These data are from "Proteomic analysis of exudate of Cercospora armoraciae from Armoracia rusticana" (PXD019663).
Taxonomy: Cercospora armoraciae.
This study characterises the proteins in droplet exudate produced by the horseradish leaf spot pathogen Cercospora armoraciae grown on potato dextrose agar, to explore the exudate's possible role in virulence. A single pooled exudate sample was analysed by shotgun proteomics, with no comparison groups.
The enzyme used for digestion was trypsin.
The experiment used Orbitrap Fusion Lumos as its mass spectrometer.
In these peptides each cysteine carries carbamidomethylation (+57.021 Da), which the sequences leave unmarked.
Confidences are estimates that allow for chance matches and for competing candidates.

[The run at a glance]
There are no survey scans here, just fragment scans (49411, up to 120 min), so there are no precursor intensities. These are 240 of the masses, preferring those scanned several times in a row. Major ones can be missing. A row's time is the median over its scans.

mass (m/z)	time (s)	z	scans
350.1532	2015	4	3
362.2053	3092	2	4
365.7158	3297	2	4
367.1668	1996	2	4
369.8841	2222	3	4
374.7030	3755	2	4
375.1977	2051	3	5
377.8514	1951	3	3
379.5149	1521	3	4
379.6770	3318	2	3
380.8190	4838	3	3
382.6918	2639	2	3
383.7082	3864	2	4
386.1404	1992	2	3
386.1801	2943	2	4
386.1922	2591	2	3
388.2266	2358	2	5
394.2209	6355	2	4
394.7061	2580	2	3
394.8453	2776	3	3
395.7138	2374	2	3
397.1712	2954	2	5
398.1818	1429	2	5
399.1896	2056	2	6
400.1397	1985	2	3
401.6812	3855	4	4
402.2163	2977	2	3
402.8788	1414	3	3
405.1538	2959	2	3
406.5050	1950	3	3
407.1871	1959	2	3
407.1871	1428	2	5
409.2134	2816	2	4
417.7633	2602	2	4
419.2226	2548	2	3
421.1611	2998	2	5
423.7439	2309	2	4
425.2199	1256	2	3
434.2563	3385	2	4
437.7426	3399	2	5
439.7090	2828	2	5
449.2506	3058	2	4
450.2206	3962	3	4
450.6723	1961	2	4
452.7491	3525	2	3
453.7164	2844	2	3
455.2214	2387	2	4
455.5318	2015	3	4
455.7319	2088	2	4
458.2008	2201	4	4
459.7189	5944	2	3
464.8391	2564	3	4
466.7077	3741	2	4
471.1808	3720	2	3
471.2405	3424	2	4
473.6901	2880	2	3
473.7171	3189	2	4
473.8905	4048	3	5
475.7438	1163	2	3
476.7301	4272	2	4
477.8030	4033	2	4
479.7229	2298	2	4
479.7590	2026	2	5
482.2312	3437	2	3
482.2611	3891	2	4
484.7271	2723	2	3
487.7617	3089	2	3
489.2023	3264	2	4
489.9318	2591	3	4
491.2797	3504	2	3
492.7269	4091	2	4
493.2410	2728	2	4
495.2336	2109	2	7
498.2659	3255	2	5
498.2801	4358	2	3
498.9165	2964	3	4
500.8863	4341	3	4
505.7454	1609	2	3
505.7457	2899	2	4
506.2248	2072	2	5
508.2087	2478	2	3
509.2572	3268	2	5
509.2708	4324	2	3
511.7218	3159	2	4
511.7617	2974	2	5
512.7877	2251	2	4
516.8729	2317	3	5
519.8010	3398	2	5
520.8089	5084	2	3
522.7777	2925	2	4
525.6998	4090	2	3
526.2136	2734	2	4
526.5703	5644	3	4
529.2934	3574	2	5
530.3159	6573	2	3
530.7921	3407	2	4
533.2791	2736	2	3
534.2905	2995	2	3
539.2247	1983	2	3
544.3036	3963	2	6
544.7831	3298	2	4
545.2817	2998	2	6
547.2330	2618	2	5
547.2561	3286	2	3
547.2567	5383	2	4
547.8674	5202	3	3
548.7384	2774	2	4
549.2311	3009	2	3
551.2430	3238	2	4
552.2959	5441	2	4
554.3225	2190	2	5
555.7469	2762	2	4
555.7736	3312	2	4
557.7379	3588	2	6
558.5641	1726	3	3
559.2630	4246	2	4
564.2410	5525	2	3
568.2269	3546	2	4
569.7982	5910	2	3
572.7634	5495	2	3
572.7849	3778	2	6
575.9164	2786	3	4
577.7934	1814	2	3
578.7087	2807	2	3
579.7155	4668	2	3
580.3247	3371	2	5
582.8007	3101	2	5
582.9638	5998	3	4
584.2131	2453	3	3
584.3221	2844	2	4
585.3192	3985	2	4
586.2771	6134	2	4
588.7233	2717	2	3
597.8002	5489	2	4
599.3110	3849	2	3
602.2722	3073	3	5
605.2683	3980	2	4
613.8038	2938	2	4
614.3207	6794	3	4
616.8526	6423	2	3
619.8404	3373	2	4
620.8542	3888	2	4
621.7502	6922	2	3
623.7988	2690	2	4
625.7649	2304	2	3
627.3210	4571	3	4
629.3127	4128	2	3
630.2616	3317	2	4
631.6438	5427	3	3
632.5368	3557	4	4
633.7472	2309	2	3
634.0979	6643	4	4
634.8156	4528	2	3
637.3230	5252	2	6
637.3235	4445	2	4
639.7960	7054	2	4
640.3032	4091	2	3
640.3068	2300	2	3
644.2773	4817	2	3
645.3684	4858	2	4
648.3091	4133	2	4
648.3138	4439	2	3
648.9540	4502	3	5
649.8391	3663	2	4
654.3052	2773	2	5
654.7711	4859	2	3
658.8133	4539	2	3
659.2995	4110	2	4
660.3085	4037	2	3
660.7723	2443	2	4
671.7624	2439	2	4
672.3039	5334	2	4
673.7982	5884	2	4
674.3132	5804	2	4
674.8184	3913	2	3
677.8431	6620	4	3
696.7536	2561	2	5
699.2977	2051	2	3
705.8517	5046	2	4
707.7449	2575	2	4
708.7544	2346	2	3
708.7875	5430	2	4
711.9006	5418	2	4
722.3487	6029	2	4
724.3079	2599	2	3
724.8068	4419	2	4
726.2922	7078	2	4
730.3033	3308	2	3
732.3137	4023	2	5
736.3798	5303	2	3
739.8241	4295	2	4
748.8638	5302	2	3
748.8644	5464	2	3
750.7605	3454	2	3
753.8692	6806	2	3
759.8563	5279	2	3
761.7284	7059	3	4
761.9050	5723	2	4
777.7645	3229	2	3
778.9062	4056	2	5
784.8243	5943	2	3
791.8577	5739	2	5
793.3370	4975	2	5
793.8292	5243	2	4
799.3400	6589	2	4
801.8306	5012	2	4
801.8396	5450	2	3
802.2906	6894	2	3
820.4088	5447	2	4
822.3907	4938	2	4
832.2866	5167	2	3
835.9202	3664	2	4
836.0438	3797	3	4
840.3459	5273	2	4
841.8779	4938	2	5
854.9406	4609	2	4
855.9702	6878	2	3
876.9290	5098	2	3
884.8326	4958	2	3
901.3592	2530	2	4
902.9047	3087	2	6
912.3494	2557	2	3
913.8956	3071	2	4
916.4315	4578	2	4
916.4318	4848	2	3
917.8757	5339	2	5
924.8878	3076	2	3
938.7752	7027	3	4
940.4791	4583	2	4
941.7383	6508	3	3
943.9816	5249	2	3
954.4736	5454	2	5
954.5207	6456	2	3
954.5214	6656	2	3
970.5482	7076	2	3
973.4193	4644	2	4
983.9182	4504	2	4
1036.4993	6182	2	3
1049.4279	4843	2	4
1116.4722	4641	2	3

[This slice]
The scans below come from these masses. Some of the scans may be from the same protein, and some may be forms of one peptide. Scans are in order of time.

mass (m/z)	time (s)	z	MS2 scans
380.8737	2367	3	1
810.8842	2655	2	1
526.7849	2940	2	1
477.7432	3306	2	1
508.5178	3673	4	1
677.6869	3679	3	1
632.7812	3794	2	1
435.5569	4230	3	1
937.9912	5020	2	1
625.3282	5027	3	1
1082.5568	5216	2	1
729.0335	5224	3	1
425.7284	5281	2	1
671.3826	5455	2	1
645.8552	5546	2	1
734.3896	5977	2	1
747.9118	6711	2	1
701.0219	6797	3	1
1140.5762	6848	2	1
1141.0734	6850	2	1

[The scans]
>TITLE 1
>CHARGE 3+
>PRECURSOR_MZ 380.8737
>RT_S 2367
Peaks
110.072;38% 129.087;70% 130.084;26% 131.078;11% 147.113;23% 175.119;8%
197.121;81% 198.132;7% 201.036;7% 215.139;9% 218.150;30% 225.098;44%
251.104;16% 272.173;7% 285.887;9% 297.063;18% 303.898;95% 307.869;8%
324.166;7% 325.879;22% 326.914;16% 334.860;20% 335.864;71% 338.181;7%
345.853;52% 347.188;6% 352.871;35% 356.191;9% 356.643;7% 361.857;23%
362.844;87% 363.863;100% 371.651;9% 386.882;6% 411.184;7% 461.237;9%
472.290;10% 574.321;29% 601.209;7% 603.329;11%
Matches:
1. EIVSHLNEAK at M+1 (prob. 0.90)
Source protein: Triosephosphate isomerase (CKM354_000978400, A0A9P3FGP2, Cercospora kikuchii)
Identified fragments: imm H at 110.072 | y1 at 147.113 | a2 at 215.139 | y2 at 218.150 | y3 at 347.188 | y6++ at 356.191 | y4 at 461.237 | y5 at 574.321

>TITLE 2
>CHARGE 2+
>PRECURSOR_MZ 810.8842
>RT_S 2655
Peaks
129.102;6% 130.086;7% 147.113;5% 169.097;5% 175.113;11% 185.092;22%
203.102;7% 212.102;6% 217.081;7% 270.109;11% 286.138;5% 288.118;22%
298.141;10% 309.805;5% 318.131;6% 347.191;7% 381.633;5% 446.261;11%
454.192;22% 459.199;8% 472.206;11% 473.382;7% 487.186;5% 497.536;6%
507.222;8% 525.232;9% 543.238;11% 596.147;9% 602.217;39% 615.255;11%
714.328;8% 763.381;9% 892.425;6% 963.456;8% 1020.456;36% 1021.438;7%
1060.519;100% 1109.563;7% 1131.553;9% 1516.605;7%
Matches:
1. TTTDAAPAESTEVAEK (prob. 0.99)
Source protein: PH domain-containing protein (CKM354_000363300, A0A9P3CBN7, Cercospora kikuchii)
Identified fragments: y1-H2O at 129.102 | y1-NH3 at 130.086 | y1 at 147.113 | AP internal at 169.097 | b2-H2O at 185.092 | b2 at 203.102 | TD internal at 217.081 | TDA-H2O internal at 270.109 | b3-H2O at 286.138 | TDA internal at 288.118 | PAE internal at 298.141 | TTD internal at 318.131 | y3 at 347.191 | y4 at 446.261 | b5-H2O at 472.206 | b6-H2O at 543.238 | y7 at 763.381 | y8 at 892.425 | y9 at 963.456 | y10 at 1060.519 | y11 at 1131.553

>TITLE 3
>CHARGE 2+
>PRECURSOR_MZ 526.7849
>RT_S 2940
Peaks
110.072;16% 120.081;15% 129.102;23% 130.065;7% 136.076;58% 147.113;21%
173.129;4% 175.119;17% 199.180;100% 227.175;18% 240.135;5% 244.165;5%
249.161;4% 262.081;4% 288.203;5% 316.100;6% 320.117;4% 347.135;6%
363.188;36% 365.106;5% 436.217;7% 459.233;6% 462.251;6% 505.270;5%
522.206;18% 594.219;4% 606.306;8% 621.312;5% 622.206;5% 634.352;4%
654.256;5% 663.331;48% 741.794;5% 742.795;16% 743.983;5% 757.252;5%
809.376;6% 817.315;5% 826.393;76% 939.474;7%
Matches:
1. IIYGGSVSEK (prob. 0.99)
Source protein: Triosephosphate isomerase (CKM354_000978400, A0A9P3FGP2, Cercospora kikuchii)
Identified fragments: y1-H2O at 129.102 | imm Y at 136.076 | y1 at 147.113 | a2 at 199.180 | b2 at 227.175 | y3 at 363.188 | y4 at 462.251 | y6 at 606.306 | y7 at 663.331 | y8 at 826.393 | y9 at 939.474

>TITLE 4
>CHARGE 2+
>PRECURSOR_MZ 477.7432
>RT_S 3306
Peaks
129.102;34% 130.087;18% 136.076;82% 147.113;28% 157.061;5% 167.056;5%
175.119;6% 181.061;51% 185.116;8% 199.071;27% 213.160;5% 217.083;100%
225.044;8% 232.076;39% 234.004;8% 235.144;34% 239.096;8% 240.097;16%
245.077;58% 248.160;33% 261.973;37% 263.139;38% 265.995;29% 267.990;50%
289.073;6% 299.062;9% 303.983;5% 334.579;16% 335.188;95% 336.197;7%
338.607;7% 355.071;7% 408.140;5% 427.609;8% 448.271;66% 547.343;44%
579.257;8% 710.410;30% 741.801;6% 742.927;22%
Matches:
1. DEYVLSTK (prob. 0.99)
Source protein: NADP-dependent oxidoreductase domain-containing protein (CKM354_000871100, A0A9P3CJF6, Cercospora kikuchii)
Identified fragments: y1-H2O at 129.102 | y1-NH3 at 130.087 | imm Y at 136.076 | y1 at 147.113 | VL internal at 213.160 | a2 at 217.083 | YV-CO internal at 235.144 | b2 at 245.077 | y2 at 248.160 | YV internal at 263.139 | y3 at 335.188 | b3 at 408.140 | y4 at 448.271 | y5 at 547.343 | y6 at 710.410

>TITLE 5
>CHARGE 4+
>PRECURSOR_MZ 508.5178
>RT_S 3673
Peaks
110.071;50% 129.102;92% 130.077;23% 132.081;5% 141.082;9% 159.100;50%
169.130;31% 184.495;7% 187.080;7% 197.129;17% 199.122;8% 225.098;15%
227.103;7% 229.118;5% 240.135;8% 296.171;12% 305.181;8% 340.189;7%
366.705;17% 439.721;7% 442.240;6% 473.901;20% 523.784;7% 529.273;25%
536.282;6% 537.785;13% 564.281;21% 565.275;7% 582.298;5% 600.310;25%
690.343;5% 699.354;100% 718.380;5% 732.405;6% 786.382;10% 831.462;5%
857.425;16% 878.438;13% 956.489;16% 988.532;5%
Matches:
1. GEKPEISHPVVAWASHTGK at M+1 (prob. 0.90)
Source protein: PH domain-containing protein (CKM354_000363300, A0A9P3CBN7, Cercospora kikuchii)
Identified fragments: imm H at 110.071 | y1-H2O at 129.102 | y3 at 305.181 | PEI internal at 340.189 | b8++ at 439.721 | y4 at 442.240 | y5 at 529.273 | b10++ at 537.785 | PEISH internal at 564.281 | y6-H2O at 582.298 | y6 at 600.310 | y7 at 786.382 | y8 at 857.425 | b8 at 878.438 | y9 at 956.489

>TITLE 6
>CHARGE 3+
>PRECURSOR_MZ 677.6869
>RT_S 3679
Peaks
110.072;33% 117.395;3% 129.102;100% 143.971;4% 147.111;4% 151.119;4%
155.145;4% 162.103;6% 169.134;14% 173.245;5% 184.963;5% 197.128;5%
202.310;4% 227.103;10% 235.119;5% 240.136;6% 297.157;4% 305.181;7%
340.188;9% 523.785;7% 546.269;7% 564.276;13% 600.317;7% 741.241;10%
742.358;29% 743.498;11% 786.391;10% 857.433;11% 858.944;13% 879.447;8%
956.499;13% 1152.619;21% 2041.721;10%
Matches:
1. GEKPEISHPVVAWASHTGK at M+1 (prob. 0.90)
Source protein: PH domain-containing protein (CKM354_000363300, A0A9P3CBN7, Cercospora kikuchii)
Identified fragments: imm H at 110.072 | y1-H2O at 129.102 | y1 at 147.111 | b3-H2O at 297.157 | y3 at 305.181 | PEI internal at 340.188 | PEISH internal at 564.276 | y6 at 600.317 | y7 at 786.391 | y8 at 857.433 | y9 at 956.499 | y11 at 1152.619

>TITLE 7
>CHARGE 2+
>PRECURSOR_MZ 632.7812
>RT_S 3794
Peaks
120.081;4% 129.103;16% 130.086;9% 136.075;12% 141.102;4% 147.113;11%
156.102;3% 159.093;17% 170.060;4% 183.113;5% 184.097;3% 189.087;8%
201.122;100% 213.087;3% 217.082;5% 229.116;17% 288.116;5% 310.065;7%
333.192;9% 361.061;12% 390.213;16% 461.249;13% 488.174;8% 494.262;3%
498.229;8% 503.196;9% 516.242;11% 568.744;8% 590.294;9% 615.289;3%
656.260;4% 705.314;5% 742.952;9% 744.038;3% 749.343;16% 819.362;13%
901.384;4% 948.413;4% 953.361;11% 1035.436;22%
Matches:
1. DLSENDEAGWK at M+1 (prob. 0.99)
Source protein: Fumarylacetoacetase-like C-terminal domain-containing protein (CKM354_000717300, A0A9P3FIK0, Cercospora kikuchii)
Identified fragments: y1-H2O at 129.103 | y1-NH3 at 130.086 | y1 at 147.113 | imm W at 159.093 | SE-CO internal at 189.087 | a2 at 201.122 | SE internal at 217.082 | b2 at 229.116 | y2 at 333.192 | y3 at 390.213 | y4 at 461.249 | y5 at 590.294 | y6 at 705.314 | y7 at 819.362 | y8 at 948.413 | y9 at 1035.436

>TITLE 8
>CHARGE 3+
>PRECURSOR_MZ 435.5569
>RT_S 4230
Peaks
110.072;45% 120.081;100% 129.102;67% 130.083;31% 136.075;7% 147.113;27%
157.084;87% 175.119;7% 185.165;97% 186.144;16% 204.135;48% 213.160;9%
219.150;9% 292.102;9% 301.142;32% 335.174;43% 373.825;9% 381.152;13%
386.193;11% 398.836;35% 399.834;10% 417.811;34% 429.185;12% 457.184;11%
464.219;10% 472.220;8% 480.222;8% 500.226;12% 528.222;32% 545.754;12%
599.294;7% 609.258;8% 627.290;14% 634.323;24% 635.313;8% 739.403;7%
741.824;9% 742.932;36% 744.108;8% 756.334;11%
Matches:
1. LVFGDHAVEMGK at M+2 (prob. 0.99)
Source protein: Dipeptidyl peptidase 3 (RHO25_001262, A0ABZ0NAV1, Cercospora beticola)
Identified fragments: imm H at 110.072 | imm F at 120.081 | y1-H2O at 129.102 | y1 at 147.113 | a2 at 185.165 | y2 at 204.135 | b2 at 213.160 | y3 at 335.174 | GDHA internal at 381.152 | y7++ at 386.193 | FGDH internal at 457.184 | y4 at 464.219 | y9++ at 472.220 | y10++ at 545.754 | y6 at 634.323

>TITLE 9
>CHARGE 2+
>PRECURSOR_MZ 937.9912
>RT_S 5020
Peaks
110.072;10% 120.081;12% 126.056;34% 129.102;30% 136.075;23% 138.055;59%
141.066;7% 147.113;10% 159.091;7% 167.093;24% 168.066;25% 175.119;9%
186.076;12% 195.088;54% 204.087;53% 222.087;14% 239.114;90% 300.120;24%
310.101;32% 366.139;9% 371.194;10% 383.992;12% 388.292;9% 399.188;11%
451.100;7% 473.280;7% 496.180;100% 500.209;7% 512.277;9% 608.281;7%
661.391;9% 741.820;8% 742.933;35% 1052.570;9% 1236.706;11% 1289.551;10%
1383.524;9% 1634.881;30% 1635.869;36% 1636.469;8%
Matches:
1. THPSDVLALYDASDLKK at M+2 (prob. 0.85)
2. other (prob. 0.15)
Source protein: PH domain-containing protein (CKM354_000363300, A0A9P3CBN7, Cercospora kikuchii)
Identified fragments: imm H at 110.072 | y1-H2O at 129.102 | imm Y at 136.075 | y1 at 147.113 | b2 at 239.114 | PSD internal at 300.120 | y3 at 388.292 | PSDV internal at 399.188 | PSDVL internal at 512.277 | y6 at 661.391 | y9 at 1052.570 | y11 at 1236.706 | y15 at 1634.881

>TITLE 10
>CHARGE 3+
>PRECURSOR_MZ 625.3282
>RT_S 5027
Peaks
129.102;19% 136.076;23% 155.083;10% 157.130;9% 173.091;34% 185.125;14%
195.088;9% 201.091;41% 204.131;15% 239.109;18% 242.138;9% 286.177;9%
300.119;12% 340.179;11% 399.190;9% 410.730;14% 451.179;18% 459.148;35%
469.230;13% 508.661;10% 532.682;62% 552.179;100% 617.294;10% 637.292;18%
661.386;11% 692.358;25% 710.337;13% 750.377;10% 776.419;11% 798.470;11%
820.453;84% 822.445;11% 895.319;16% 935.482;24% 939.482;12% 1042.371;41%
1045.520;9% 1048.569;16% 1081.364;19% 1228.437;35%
Matches:
1. THPSDVLALYDASDLKK at M+1 (prob. 0.90)
Source protein: PH domain-containing protein (CKM354_000363300, A0A9P3CBN7, Cercospora kikuchii)
Identified fragments: y1-H2O at 129.102 | imm Y at 136.076 | b2 at 239.109 | b6 at 637.292 | y6 at 661.386 | b7 at 750.377 | y7 at 776.419 | y8 at 939.482

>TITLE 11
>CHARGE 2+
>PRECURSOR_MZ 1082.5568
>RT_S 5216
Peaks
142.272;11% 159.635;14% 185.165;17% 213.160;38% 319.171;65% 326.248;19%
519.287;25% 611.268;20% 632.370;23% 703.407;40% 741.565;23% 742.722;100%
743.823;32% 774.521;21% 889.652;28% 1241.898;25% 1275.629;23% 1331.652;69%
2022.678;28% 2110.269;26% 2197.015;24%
Matches:
1. VLLYTNQGPSGNTDALTVSGR at M+1 (prob. 0.90)
Source protein: GH16 domain-containing protein (CKM354_000586500, A0A9P3CLD5, Cercospora kikuchii)
Identified fragments: a2 at 185.165 | b2 at 213.160 | y3 at 319.171 | y5 at 519.287 | y6 at 632.370 | y7 at 703.407 | y14 at 1331.652

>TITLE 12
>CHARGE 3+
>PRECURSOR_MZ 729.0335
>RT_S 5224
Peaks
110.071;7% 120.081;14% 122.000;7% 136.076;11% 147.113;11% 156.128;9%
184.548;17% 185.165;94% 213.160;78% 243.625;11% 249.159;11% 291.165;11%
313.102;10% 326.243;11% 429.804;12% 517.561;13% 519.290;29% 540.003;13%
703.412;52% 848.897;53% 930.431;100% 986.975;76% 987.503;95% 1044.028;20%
Matches:
1. VLLYTNQGPSGNTDALTVSGR and a sodium ion in place of a proton (+21.982 Da), position not fixed by the fragments (prob. 0.40)
2. other (prob. 0.60)
Source protein: GH16 domain-containing protein (CKM354_000586500, A0A9P3CLD5, Cercospora kikuchii), if the peptide is right
Identified fragments: imm Y at 136.076 | a2 at 185.165 | b2 at 213.160 | b3 at 326.243 | y5 at 519.290 | y7 at 703.412 | y17++ at 848.897 | y18++ at 930.431 | y19++ at 986.975

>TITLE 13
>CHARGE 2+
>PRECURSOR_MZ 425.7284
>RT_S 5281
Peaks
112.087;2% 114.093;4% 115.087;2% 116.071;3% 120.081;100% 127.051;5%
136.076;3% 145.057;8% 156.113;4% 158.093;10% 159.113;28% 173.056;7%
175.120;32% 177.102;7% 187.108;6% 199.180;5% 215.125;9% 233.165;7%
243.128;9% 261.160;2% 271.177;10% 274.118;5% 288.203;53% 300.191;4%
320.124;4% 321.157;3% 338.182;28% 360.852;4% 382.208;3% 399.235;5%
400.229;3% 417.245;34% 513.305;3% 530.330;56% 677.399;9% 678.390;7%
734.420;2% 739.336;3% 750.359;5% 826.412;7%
Matches:
1. DGFLELR at M+1 (prob. 0.99)
Source protein: GH16 domain-containing protein (CKM354_000586500, A0A9P3CLD5, Cercospora kikuchii)
Identified fragments: imm R-NH3 at 112.087 | imm F at 120.081 | y1-NH3 at 158.093 | b2 at 173.056 | y1 at 175.120 | FL-CO internal at 233.165 | FL internal at 261.160 | y2-NH3 at 271.177 | y2 at 288.203 | b3 at 320.124 | y3-H2O at 399.235 | y3 at 417.245 | y4-NH3 at 513.305 | y4 at 530.330 | y5 at 677.399 | y6 at 734.420

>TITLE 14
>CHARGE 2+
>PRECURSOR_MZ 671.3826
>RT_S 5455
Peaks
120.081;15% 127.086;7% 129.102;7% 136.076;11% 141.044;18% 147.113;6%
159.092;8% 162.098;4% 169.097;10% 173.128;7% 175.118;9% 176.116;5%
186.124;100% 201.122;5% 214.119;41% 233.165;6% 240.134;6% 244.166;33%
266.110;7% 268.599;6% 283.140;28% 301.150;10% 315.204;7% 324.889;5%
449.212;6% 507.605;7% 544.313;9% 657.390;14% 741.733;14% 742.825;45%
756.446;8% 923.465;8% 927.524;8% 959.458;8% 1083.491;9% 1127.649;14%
Matches:
1. NVSLGNVISAAAPK at M+1 (prob. 0.99)
Source protein: Dipeptidyl peptidase 3 (RHO25_001262, A0ABZ0NAV1, Cercospora beticola)
Identified fragments: y1-H2O at 129.102 | y1 at 147.113 | AP internal at 169.097 | SL-CO internal at 173.128 | a2 at 186.124 | SL internal at 201.122 | b2 at 214.119 | AAP internal at 240.134 | y2 at 244.166 | b3-H2O at 283.140 | b3 at 301.150 | y3 at 315.204 | y6 at 544.313 | y7 at 657.390 | y10 at 927.524 | y12 at 1127.649

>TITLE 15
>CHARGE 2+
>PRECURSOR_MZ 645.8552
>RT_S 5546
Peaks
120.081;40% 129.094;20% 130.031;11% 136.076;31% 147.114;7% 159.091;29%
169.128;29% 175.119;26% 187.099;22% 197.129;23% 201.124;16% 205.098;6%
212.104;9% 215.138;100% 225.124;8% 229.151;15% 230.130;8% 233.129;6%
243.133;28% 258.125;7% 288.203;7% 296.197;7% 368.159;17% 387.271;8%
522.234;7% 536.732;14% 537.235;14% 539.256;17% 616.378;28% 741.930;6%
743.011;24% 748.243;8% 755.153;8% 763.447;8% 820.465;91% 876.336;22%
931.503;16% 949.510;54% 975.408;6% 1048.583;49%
Matches:
1. EIVEGFTQVIR (prob. 0.99)
Source protein: NADP-dependent oxidoreductase domain-containing protein (CKM354_000871100, A0A9P3CJF6, Cercospora kikuchii)
Identified fragments: imm F at 120.081 | y1 at 175.119 | GF internal at 205.098 | a2 at 215.138 | b2-H2O at 225.124 | b2 at 243.133 | y2 at 288.203 | y3 at 387.271 | y5 at 616.378 | y6 at 763.447 | y7 at 820.465 | y8-H2O at 931.503 | y8 at 949.510 | y9 at 1048.583

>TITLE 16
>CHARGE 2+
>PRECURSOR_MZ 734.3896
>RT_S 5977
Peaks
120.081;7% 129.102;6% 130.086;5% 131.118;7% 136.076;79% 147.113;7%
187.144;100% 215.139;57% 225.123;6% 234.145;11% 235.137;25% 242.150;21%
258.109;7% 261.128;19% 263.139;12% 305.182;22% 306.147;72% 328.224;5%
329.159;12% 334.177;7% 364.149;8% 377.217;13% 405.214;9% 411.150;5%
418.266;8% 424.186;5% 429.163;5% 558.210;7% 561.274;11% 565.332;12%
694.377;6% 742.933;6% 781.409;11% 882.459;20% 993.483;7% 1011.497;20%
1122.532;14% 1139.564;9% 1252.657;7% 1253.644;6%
Matches:
1. TIIQETSEFIASK at M+1 (prob. 0.99)
Source protein: Triosephosphate isomerase (CKM354_000978400, A0A9P3FGP2, Cercospora kikuchii)
Identified fragments: imm F at 120.081 | y1-H2O at 129.102 | y1-NH3 at 130.086 | y1 at 147.113 | a2 at 187.144 | b2 at 215.139 | y2 at 234.145 | IQ internal at 242.150 | QE internal at 258.109 | y3 at 305.182 | b3 at 328.224 | SEF internal at 364.149 | y4 at 418.266 | y10-H2O++ at 561.274 | y5 at 565.332 | y6 at 694.377 | y7 at 781.409 | y8 at 882.459 | y9-H2O at 993.483 | y9 at 1011.497 | y10-NH3 at 1122.532 | y10 at 1139.564

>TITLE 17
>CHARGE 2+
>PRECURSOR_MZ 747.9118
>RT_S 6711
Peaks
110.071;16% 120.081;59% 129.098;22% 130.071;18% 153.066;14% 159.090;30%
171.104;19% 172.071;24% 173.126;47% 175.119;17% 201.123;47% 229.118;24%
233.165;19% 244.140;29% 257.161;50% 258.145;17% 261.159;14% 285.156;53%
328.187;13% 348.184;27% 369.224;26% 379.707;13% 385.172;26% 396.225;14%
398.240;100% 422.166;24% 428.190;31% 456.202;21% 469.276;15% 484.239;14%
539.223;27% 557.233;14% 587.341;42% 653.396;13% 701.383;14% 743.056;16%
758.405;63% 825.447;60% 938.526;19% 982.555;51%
Matches: none found

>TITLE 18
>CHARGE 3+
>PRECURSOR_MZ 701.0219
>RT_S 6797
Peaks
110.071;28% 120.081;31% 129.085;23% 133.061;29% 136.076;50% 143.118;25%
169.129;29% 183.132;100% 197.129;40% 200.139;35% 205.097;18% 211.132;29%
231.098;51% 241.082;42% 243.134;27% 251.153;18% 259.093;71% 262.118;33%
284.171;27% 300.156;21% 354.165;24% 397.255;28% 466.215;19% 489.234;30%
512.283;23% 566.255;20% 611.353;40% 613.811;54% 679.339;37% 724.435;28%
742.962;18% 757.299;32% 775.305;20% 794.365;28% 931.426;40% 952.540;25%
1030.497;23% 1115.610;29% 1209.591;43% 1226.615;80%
Matches:
1. QVSDESEPIYDLIVDLHK at M+1 (prob. 0.90)
Source protein: Dipeptidyl peptidase 3 (RHO25_001262, A0ABZ0NAV1, Cercospora beticola)
Identified fragments: imm H at 110.071 | imm Y at 136.076 | a2 at 200.139 | y2 at 284.171 | y3 at 397.255 | PIYD internal at 489.234 | y4 at 512.283 | y5 at 611.353 | y6 at 724.435 | b7-H2O at 757.299 | b7 at 775.305 | y8 at 952.540 | y9 at 1115.610

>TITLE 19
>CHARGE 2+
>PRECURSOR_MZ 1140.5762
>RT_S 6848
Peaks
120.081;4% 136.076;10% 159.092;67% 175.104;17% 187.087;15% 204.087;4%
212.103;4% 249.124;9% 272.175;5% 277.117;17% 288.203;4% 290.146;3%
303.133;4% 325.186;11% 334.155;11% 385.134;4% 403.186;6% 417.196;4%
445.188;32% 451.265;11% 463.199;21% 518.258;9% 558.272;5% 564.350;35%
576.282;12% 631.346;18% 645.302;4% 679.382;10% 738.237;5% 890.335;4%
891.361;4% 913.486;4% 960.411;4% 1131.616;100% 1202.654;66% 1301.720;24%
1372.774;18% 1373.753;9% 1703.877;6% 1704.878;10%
Matches:
1. EFWLSDEAVAPQNLDLYLR at M+1 (prob. 0.99)
Source protein: PH domain-containing protein (CKM354_000363300, A0A9P3CBN7, Cercospora kikuchii)
Identified fragments: imm F at 120.081 | imm Y at 136.076 | imm W at 159.092 | a2 at 249.124 | b2 at 277.117 | y2 at 288.203 | FW internal at 334.155 | b3-H2O at 445.188 | y3 at 451.265 | b3 at 463.199 | b4-H2O at 558.272 | y4 at 564.350 | b4 at 576.282 | b5-H2O at 645.302 | y5 at 679.382 | b8-H2O at 960.411 | y9 at 1131.616 | y10 at 1202.654 | y11 at 1301.720 | y12 at 1372.774 | y15 at 1703.877 | y15 isotope at 1704.878

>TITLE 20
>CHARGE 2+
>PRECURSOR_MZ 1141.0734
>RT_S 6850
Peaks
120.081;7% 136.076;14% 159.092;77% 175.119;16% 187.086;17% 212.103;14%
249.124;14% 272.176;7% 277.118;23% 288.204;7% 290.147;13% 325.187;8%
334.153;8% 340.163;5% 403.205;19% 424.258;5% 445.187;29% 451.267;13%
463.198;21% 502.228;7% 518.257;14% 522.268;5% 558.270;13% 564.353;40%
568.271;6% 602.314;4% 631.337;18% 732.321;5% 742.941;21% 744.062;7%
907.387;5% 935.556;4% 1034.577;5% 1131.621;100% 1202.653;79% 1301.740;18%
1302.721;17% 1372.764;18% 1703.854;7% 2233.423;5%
Matches:
1. EFWLSDEAVAPQNLDLYLR at M+2 (prob. 0.99)
Source protein: PH domain-containing protein (CKM354_000363300, A0A9P3CBN7, Cercospora kikuchii)
Identified fragments: imm F at 120.081 | imm Y at 136.076 | imm W at 159.092 | y1 at 175.119 | a2 at 249.124 | b2 at 277.118 | y2 at 288.204 | FW internal at 334.153 | PQN internal at 340.163 | b3-H2O at 445.187 | y3 at 451.267 | b3 at 463.198 | WLSD internal at 502.228 | b4-H2O at 558.270 | y4 at 564.353 | PQNLD internal at 568.271 | b7 at 907.387 | y8 at 1034.577 | y9 at 1131.621 | y10 at 1202.653 | y11 at 1301.740 | y12 at 1372.764 | y15 at 1703.854

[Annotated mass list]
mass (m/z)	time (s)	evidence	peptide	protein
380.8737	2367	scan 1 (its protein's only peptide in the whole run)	EIVSHLNEAK at M+1	Triosephosphate isomerase (A0A9P3FGP2) (rests on one peptide)
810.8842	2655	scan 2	TTTDAAPAESTEVAEK	PH domain-containing protein (A0A9P3CBN7)
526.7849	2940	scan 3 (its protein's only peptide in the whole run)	IIYGGSVSEK	Triosephosphate isomerase (A0A9P3FGP2) (rests on one peptide)
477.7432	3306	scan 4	DEYVLSTK	NADP-dependent oxidoreductase domain-containing protein (A0A9P3CJF6)
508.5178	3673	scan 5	GEKPEISHPVVAWASHTGK at M+1	PH domain-containing protein (A0A9P3CBN7)
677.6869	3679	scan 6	GEKPEISHPVVAWASHTGK at M+1	PH domain-containing protein (A0A9P3CBN7)
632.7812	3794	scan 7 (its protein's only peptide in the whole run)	DLSENDEAGWK at M+1	Fumarylacetoacetase-like C-terminal domain-containing protein (A0A9P3FIK0) (rests on one peptide)
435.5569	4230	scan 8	LVFGDHAVEMGK at M+2	Dipeptidyl peptidase 3 (A0ABZ0NAV1)
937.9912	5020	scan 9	THPSDVLALYDASDLKK at M+2	PH domain-containing protein (A0A9P3CBN7)
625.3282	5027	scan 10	THPSDVLALYDASDLKK at M+1	PH domain-containing protein (A0A9P3CBN7)
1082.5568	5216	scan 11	VLLYTNQGPSGNTDALTVSGR at M+1	GH16 domain-containing protein (A0A9P3CLD5)
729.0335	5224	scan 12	VLLYTNQGPSGNTDALTVSGR plus a sodium ion in place of a proton (+21.982 Da), site not determined (only a guess)	GH16 domain-containing protein (A0A9P3CLD5), if the peptide is right
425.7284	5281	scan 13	DGFLELR at M+1	GH16 domain-containing protein (A0A9P3CLD5)
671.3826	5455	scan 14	NVSLGNVISAAAPK at M+1	Dipeptidyl peptidase 3 (A0ABZ0NAV1)
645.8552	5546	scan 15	EIVEGFTQVIR	NADP-dependent oxidoreductase domain-containing protein (A0A9P3CJF6)
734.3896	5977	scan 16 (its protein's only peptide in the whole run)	TIIQETSEFIASK at M+1	Triosephosphate isomerase (A0A9P3FGP2) (rests on one peptide)
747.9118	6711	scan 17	unassigned	-
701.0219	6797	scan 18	QVSDESEPIYDLIVDLHK at M+1	Dipeptidyl peptidase 3 (A0ABZ0NAV1)
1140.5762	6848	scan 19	EFWLSDEAVAPQNLDLYLR at M+1	PH domain-containing protein (A0A9P3CBN7)
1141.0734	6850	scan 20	EFWLSDEAVAPQNLDLYLR at M+2	PH domain-containing protein (A0A9P3CBN7)

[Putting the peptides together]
- Scans 1, 3 and 16: 3 peptides of Triosephosphate isomerase (CKM354_000978400, A0A9P3FGP2, Cercospora kikuchii). These scans cover residues 22-31, 99-111 and 205-214 of its 247 residues.
- Scans 2, 5, 6, 9, 10, 19 and 20: 4 peptides of PH domain-containing protein (CKM354_000363300, A0A9P3CBN7, Cercospora kikuchii). These scans cover residues 53-68, 95-132 and 146-162 of its 612 residues.
- Scans 4 and 15: 2 peptides of NADP-dependent oxidoreductase domain-containing protein (CKM354_000871100, A0A9P3CJF6, Cercospora kikuchii). These scans cover residues 86-93 and 145-155 of its 349 residues.
- Scans 8, 14 and 18: 3 peptides of Dipeptidyl peptidase 3 (RHO25_001262, A0ABZ0NAV1, Cercospora beticola). These scans cover residues 54-71, 237-248 and 397-410 of its 697 residues.
- Scans 11 and 13: 2 peptides of GH16 domain-containing protein (CKM354_000586500, A0A9P3CLD5, Cercospora kikuchii). These scans cover residues 72-78 and 158-178 of its 257 residues. Scan 12 may belong here too.